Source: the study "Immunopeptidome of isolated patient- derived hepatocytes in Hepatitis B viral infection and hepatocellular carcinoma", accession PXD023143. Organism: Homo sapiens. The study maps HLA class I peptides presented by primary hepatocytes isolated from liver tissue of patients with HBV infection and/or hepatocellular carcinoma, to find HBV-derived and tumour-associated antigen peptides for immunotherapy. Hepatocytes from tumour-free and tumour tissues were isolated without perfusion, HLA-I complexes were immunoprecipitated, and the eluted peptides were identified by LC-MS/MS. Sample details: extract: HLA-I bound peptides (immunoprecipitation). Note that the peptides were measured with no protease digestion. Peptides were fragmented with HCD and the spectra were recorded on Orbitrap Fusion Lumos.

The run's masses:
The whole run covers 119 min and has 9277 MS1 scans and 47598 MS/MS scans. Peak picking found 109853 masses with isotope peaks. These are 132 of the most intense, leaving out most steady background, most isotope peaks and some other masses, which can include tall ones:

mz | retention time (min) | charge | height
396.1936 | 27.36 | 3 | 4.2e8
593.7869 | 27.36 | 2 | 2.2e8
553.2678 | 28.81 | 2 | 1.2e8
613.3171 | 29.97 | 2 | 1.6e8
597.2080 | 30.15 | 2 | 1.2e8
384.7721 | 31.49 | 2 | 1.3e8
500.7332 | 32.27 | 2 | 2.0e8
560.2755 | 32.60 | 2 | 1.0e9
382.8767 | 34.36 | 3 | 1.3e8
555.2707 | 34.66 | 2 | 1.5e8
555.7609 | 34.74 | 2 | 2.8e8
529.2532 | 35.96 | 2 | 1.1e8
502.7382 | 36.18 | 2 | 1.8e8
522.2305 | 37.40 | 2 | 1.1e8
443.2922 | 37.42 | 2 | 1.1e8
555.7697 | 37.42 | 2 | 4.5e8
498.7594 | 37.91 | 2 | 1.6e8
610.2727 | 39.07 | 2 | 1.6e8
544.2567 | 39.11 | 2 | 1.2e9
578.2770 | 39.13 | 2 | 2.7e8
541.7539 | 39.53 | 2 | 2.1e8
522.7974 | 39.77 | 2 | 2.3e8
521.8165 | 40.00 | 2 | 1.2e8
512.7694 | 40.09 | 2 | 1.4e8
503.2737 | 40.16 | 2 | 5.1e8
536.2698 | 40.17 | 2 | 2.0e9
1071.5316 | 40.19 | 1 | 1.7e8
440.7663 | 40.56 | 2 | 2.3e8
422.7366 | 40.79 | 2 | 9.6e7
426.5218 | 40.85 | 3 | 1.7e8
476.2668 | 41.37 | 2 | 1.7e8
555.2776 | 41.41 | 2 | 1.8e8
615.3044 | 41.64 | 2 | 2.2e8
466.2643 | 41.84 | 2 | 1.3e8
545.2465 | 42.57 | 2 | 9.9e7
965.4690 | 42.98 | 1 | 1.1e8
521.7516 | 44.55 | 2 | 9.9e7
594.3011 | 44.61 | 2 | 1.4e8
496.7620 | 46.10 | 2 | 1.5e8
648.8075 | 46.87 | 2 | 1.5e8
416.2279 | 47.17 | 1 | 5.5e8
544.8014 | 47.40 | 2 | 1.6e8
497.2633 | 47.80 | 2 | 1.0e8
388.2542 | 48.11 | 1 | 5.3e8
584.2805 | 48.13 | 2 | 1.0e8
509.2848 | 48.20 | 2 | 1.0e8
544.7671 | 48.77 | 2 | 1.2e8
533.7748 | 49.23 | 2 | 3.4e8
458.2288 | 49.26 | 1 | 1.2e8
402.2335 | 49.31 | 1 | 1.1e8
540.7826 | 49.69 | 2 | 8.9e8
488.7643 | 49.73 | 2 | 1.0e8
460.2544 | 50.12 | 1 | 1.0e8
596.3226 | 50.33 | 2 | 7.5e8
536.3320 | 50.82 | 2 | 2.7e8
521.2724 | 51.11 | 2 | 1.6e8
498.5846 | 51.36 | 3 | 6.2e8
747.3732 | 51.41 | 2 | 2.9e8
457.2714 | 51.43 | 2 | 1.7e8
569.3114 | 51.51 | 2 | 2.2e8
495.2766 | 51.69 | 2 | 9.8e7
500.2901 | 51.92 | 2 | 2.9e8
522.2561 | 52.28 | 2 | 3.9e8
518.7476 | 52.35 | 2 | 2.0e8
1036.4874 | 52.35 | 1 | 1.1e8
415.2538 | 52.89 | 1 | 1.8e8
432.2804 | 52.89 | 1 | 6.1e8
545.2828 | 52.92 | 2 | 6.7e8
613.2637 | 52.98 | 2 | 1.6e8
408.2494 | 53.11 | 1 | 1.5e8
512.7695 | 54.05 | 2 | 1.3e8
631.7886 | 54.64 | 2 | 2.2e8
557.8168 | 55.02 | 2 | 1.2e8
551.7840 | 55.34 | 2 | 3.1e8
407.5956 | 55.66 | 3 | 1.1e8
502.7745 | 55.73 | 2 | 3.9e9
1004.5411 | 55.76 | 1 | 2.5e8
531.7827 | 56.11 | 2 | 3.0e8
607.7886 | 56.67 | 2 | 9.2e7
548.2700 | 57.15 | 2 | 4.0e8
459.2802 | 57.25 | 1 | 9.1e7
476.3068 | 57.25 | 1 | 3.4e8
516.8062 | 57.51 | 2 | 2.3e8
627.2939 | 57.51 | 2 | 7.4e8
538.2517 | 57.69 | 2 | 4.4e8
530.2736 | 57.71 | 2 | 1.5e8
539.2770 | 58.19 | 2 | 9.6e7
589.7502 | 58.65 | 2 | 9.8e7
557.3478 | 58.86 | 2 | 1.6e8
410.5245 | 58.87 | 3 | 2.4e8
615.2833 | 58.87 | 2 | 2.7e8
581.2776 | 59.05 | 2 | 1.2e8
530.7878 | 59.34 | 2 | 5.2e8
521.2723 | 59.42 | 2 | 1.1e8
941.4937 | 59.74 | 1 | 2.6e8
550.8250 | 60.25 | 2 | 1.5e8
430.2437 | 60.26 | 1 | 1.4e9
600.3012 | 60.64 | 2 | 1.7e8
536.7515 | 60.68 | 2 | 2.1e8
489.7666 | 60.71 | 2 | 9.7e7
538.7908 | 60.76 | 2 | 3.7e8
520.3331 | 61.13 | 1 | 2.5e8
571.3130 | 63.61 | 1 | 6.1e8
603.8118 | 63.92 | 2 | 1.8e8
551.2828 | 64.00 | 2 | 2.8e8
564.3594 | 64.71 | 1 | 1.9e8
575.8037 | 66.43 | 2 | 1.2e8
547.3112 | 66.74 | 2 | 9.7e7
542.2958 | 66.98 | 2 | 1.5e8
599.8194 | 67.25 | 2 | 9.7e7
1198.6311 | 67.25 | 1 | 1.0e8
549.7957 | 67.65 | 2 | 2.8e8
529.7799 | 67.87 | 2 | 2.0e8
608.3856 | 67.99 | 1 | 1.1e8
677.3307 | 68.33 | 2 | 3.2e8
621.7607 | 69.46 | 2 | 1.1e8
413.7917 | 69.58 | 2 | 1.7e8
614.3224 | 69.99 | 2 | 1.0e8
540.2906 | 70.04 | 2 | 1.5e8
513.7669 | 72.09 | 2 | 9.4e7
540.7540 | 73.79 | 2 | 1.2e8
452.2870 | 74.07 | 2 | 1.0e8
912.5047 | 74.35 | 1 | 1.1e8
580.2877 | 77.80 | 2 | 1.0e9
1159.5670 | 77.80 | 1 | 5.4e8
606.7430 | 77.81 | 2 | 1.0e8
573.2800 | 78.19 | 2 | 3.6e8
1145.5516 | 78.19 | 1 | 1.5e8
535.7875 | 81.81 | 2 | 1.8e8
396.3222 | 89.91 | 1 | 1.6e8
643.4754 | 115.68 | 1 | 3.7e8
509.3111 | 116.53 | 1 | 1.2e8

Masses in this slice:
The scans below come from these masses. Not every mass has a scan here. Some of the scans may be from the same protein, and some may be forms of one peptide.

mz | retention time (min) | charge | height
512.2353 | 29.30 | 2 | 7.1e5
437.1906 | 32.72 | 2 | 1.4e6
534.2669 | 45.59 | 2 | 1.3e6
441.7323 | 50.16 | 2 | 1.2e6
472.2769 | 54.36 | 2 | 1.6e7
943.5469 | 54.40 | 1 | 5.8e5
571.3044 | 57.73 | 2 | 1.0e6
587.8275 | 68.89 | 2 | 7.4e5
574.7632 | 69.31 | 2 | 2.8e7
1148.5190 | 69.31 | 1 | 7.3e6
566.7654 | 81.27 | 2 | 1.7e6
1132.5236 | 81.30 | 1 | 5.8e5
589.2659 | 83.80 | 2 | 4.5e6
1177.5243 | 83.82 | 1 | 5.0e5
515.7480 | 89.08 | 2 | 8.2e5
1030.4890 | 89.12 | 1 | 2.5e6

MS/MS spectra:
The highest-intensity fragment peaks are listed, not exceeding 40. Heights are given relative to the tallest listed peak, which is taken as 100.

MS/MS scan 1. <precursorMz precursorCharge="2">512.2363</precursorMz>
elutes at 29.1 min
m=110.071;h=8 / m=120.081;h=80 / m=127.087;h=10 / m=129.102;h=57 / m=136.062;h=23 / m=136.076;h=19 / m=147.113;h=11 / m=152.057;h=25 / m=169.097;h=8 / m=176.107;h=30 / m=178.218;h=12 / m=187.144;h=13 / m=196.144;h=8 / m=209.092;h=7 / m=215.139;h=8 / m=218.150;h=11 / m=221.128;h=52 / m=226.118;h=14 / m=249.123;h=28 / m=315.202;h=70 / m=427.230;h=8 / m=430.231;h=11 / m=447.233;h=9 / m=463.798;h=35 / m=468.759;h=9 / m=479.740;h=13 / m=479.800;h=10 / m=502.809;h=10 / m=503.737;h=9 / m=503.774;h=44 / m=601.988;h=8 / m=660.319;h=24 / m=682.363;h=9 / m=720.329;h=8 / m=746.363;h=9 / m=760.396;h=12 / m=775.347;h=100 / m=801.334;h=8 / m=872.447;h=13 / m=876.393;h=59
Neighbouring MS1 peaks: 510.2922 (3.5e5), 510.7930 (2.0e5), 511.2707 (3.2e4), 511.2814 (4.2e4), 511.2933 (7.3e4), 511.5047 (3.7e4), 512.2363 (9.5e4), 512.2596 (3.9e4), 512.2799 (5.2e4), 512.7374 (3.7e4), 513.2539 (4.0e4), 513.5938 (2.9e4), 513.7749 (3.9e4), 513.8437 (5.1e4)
Possible identities:
1. FTDTEDPAK, 99%
Explained peaks: y7 775.347; Imm-F 120.081; y3 315.202; y8 876.393; y1-H2O 129.102; a2 221.128; b2 249.123; y6 660.319; y1 147.113; y4 430.231; y2 218.150; internal PA 169.097

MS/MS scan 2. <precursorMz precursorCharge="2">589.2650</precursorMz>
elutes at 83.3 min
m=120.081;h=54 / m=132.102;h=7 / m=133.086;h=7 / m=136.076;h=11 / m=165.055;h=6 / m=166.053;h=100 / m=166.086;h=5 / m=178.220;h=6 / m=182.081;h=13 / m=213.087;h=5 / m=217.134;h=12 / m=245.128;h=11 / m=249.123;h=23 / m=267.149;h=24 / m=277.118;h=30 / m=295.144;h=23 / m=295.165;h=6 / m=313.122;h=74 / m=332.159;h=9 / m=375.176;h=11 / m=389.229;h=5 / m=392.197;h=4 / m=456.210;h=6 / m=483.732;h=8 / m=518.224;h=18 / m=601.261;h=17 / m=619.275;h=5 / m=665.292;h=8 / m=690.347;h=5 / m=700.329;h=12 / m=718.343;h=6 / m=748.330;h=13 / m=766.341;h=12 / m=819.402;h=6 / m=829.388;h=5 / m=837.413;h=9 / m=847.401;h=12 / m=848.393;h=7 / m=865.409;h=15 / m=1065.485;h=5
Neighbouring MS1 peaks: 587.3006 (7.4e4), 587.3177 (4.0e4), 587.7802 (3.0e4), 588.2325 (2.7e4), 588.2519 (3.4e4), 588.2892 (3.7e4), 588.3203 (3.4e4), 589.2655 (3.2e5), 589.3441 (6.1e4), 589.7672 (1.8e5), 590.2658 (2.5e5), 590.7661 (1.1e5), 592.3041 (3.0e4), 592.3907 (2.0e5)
Possible identities:
1. FPFSGETVFM(ox), 99%
Explained peaks: y1 166.053; y2 313.122; Imm-F 120.081; y2-CH4SO 249.123; internal PFSGE 518.224; b8 865.409; b7-H2O 748.330; b7 766.341; b8-H2O 847.401; a2 217.134; b2 245.128; internal PFS 332.159; a8 837.413; b6 665.292; internal PFSGET 619.275; b3 392.197

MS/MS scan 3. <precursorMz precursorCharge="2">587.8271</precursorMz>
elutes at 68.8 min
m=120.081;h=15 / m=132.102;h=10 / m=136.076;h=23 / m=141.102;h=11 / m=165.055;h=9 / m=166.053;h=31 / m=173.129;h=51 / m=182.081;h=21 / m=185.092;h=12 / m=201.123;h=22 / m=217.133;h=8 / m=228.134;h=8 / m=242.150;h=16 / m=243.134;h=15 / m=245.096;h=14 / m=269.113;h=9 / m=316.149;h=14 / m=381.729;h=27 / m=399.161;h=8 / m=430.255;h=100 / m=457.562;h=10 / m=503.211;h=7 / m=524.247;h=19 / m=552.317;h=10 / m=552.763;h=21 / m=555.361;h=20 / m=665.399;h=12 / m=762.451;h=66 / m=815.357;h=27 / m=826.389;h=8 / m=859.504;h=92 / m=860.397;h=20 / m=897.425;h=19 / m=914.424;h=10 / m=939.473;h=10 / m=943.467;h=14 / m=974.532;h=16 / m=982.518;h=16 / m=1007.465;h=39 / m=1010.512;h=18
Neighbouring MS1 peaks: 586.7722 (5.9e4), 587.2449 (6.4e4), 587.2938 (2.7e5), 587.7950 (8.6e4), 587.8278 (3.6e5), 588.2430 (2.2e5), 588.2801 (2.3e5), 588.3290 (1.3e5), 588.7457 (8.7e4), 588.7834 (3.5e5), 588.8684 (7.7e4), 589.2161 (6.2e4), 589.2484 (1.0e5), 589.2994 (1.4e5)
Possible identities:
1. SLDPPLLTRY, 99%
Explained peaks: y7++ 430.255; y7 859.504; y6 762.451; a2 173.129; y6++ 381.729; Imm-Y 136.076; b2 201.123; y1 182.081; y8 974.532; b3 316.149; y5 665.399; y4 552.317

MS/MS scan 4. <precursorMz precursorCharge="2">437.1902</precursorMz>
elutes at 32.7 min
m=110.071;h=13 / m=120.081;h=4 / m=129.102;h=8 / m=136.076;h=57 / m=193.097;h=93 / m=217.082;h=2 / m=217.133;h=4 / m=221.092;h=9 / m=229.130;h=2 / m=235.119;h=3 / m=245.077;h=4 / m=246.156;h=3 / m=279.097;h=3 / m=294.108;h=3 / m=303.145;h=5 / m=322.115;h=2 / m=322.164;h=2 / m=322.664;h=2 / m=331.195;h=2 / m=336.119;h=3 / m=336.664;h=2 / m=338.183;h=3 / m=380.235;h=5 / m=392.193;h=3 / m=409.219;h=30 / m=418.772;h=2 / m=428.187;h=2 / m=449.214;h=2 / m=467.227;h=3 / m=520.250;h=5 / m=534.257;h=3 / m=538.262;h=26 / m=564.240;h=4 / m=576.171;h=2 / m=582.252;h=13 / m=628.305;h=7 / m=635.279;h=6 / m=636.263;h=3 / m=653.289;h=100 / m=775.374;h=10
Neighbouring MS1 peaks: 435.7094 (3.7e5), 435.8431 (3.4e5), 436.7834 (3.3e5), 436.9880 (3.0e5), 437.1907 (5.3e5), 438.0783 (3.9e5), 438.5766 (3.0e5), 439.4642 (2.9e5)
Possible identities: unassigned

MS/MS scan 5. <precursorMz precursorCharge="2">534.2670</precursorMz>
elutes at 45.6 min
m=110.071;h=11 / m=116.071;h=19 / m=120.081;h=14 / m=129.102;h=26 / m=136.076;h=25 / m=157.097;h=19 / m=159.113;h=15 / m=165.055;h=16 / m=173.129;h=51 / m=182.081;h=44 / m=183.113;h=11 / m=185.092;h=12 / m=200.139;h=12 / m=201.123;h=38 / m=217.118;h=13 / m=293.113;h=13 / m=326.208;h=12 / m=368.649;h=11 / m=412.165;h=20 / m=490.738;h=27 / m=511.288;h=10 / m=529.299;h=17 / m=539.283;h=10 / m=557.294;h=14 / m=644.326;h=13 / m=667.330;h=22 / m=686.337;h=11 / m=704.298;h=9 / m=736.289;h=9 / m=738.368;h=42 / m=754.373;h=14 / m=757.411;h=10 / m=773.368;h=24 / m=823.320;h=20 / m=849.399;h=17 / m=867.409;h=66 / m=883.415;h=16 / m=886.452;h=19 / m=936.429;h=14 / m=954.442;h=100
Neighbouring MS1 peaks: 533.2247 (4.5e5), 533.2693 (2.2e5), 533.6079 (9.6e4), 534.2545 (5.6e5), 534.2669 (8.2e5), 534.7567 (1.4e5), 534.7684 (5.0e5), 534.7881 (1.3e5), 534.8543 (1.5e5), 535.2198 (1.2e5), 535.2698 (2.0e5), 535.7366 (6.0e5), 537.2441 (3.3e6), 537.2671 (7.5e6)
Possible identities:
1. LSEAKLDEY, 99%
Explained peaks: y8 954.442; y7 867.409; a2 173.129; y1 182.081; y6 738.368; b2 201.123; Imm-Y 136.076; y5 667.330; b8 886.452; y7-H2O 849.399; b5 529.299; y8-H2O 936.429; y2-H2O 293.113; internal AK 200.139; b2-H2O 183.113; b5-H2O 511.288; b7 757.411

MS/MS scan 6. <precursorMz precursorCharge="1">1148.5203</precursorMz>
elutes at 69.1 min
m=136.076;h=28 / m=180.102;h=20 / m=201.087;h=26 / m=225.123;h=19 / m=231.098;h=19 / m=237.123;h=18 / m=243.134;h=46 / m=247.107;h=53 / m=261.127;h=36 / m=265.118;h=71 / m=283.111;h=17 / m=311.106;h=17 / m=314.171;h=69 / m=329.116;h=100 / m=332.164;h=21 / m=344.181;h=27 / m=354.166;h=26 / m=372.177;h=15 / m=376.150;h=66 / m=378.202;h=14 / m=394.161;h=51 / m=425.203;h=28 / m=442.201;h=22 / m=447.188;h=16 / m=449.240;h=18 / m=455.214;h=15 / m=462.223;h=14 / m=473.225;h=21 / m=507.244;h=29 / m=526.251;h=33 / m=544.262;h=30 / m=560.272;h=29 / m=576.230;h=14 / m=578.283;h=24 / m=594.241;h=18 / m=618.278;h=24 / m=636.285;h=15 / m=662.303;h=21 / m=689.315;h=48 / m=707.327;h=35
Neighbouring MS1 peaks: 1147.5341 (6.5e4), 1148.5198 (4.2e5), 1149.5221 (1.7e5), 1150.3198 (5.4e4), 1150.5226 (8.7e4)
Possible identities:
1. YTELEAIM(ox)Y, 99%
Explained peaks: y2 329.116; b2 265.118; internal LEA 314.171; b3 394.161; b6-H2O 689.315; b6 707.327; b4 507.244; Imm-Y 136.076; internal TEL 344.181; internal ELE-H2O 354.166; y5-CH4SO 578.283; b5-H2O 618.278; y3 442.201; internal AIM(ox) 332.164; internal TELE 473.225; y4-CH4SO 449.240; a2 237.123; y2-H2O 311.106; b5 636.285; internal ELE 372.177; y3-CH4SO 378.202

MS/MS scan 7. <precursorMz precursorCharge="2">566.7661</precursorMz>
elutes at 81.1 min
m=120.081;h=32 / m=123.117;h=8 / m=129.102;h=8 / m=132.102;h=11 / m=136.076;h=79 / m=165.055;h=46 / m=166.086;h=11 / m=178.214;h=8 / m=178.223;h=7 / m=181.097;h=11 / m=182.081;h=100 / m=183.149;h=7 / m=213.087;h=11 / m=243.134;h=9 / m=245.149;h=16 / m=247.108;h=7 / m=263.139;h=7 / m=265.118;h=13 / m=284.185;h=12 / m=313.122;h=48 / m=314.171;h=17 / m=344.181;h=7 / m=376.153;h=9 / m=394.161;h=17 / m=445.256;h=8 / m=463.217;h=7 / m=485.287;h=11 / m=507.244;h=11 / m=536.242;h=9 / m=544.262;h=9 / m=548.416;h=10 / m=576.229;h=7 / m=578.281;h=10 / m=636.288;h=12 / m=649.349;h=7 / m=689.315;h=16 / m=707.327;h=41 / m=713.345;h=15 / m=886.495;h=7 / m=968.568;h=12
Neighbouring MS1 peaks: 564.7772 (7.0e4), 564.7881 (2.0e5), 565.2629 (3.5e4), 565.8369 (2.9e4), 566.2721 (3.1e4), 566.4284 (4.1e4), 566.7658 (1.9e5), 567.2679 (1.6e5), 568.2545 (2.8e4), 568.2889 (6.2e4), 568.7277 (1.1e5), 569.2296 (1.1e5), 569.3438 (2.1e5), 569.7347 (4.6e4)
Relative to scan 6, the neutral mass is about 16.00 Da lighter. Shared peaks include that scan's b2, b3, b4, b5 and b6. Shifted by that mass: that scan's y2 to 313.122.
Possible identities:
1. YTELEAIMY, 99%
Explained peaks: y1 182.081; Imm-Y 136.076; y2 313.122; b6 707.327; b3 394.161; internal LEA 314.171; b6-H2O 689.315; b2 265.118; b5 636.288; b4 507.244; internal EL 243.134; b3-H2O 376.153; b2-H2O 247.108; internal TEL 344.181

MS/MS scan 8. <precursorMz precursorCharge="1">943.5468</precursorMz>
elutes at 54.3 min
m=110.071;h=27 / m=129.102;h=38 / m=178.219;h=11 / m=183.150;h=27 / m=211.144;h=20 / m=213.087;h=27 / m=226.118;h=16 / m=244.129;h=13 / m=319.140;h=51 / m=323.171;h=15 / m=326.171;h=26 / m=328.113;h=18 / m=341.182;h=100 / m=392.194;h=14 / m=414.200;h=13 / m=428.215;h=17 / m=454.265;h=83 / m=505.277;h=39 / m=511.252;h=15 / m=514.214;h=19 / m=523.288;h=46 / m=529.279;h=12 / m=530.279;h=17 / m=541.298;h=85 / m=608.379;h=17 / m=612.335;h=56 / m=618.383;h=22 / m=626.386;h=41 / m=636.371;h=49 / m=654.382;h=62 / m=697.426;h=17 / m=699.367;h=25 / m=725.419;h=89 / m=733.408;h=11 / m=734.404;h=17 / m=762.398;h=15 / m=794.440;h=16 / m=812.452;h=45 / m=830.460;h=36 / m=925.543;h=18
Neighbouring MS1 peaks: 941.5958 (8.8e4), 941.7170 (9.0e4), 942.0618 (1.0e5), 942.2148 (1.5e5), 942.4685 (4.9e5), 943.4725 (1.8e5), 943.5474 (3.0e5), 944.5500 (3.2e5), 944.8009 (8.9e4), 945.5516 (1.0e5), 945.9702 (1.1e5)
Possible identities:
1. LPDKSIASL, 99%
Explained peaks: internal PDK 341.182; b7 725.419; b5 541.298; b4 454.265; b6 654.382; internal PDKSIA 612.335; b6-H2O 636.371; b5-H2O 523.288; b8 812.452; a6 626.386; y8 830.460; internal PD 213.087; a2 183.150; b3 326.171; y6 618.383; b2 211.144; parent-H2O 925.543; internal PDKS 428.215; a7 697.426; b8-H2O 794.440; internal DK 244.129; y7 733.408

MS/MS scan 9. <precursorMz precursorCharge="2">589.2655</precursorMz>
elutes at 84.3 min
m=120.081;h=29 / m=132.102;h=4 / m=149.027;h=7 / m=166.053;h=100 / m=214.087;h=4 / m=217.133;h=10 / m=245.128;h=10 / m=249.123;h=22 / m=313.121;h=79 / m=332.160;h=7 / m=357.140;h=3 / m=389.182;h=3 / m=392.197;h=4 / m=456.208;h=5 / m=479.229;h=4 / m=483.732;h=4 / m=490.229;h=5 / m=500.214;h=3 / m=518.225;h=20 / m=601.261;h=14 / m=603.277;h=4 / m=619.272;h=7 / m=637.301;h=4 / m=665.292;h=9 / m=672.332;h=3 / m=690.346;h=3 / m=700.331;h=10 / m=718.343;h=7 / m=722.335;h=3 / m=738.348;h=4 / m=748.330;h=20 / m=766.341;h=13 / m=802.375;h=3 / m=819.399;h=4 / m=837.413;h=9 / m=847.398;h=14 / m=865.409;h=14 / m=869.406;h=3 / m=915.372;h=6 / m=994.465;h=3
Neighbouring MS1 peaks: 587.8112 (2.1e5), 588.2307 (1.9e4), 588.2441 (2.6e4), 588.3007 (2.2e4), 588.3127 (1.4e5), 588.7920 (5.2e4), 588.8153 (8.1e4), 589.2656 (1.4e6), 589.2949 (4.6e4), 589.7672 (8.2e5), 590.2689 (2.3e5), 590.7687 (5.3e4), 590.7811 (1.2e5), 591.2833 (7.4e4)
The same precursor as scan 2. Shared peaks include scan 2's b2, b3, b6, b7, b8, y1 and y2.
Possible identities:
1. FPFSGETVFM(ox), 99%
Explained peaks: y1 166.053; y2 313.121; Imm-F 120.081; y2-CH4SO 249.123; internal PFSGE 518.225; b7-H2O 748.330; b8 865.409; b8-H2O 847.398; b7 766.341; b2 245.128; a2 217.133; a8 837.413; b6 665.292; internal PFS 332.160; internal PFSGET 619.272; a6 637.301; a7 738.348; b3 392.197; b4 479.229; internal PFSG 389.182; y7-CH4SO 722.335; y8-CH4SO 869.406; b9-H2O 994.465

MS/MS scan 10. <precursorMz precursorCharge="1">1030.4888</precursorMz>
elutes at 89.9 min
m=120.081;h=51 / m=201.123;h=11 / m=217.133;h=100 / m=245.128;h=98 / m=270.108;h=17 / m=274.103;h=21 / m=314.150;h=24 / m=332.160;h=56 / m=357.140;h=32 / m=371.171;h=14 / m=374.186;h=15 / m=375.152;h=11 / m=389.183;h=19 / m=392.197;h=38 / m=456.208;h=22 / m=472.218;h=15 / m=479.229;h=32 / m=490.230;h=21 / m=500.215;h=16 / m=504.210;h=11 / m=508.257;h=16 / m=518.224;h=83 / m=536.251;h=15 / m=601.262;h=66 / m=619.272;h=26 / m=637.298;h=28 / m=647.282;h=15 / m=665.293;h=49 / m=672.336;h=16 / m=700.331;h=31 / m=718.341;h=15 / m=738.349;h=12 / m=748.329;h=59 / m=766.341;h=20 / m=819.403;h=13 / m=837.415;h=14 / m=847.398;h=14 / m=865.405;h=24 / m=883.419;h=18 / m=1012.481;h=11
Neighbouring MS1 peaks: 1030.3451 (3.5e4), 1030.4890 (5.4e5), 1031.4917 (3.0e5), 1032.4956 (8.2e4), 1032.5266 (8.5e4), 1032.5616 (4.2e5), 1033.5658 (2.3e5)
Against scan 2, the neutral mass is about 147.03 Da lighter. Shared peaks include scan 2's b2, b3, b6, b7 and b8.
Possible identities:
1. FPFSGETVF, 99%
Explained peaks: a2 217.133; b2 245.128; internal PFSGE 518.224; b7-H2O 748.329; internal PFS 332.160; Imm-F 120.081; b6 665.293; b3 392.197; b4 479.229; a6 637.298; internal PFSGET 619.272; b8 865.405; internal PFS-H2O 314.150; internal SGE 274.103; b7 766.341; internal PFSG 389.183; y8 883.419; a5 508.257; b6-H2O 647.282; b5 536.251; a8 837.415; b8-H2O 847.398; a7 738.349; internal SGET 375.152; internal TV 201.123; parent-H2O 1012.481

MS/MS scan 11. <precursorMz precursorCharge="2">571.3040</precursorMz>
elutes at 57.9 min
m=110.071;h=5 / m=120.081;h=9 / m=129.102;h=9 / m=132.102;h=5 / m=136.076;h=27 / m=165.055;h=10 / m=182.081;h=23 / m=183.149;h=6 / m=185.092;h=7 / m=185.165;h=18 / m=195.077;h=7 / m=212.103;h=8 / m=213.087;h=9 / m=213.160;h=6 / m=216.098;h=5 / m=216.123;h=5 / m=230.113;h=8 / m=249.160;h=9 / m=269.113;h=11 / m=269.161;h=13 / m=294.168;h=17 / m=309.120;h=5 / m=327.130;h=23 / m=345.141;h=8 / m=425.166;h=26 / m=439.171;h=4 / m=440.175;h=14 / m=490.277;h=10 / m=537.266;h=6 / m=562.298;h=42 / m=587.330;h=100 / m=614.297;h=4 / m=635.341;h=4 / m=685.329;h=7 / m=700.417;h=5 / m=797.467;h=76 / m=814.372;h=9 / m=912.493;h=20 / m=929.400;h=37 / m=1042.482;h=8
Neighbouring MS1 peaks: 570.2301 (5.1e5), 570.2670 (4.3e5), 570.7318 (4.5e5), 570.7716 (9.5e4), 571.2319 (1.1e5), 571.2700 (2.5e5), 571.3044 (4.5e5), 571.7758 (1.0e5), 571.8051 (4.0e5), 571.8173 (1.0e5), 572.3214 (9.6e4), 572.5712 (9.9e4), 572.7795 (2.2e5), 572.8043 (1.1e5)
Possible identities:
1. QTDPLPPARF, 99%
Explained peaks: y5 587.330; y7 797.467; parent-H2O++ 562.298; b4-NH3 425.166; b3-H2O 327.130; y8 912.493; y5++ 294.168; y4 490.277; Imm-F 120.081; b2-NH3 213.087; b2 230.113; b2-H2O 212.103; b3 345.141; b5-H2O 537.266; y6 700.417

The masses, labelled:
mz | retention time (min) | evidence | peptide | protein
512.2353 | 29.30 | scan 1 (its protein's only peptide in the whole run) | FTDTEDPAK | RBP4 (rests on one peptide)
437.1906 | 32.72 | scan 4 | unassigned | -
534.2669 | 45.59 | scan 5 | LSEAKLDEY | RCOR1
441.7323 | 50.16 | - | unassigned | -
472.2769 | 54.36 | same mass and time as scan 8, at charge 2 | LPDKSIASL | RCOR1
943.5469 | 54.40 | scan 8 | LPDKSIASL | RCOR1
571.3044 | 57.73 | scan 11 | QTDPLPPARF | PTPRB
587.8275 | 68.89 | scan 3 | SLDPPLLTRY | F8
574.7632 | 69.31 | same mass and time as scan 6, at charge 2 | YTELEAIM(ox)Y | HSD17B4
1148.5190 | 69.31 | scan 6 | YTELEAIM(ox)Y | HSD17B4
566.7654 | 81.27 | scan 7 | YTELEAIMY | HSD17B4
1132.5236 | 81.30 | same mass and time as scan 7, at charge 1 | YTELEAIMY | HSD17B4
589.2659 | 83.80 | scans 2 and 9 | FPFSGETVFM(ox) | F8
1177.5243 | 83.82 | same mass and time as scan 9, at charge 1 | FPFSGETVFM(ox) | F8
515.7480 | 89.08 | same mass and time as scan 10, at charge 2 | FPFSGETVF | F8
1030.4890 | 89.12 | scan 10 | FPFSGETVF | F8

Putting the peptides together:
- Scans 2, 3, 9 and 10: 3 peptides of Coagulation factor VIII (F8, P00451). These scans cover residues 690-699 and 2315-2324 of its 2351 residues.
- Scans 5 and 8: 2 peptides of REST corepressor 1 (RCOR1, Q9UKL0). These scans cover residues 144-152 and 221-229 of its 485 residues.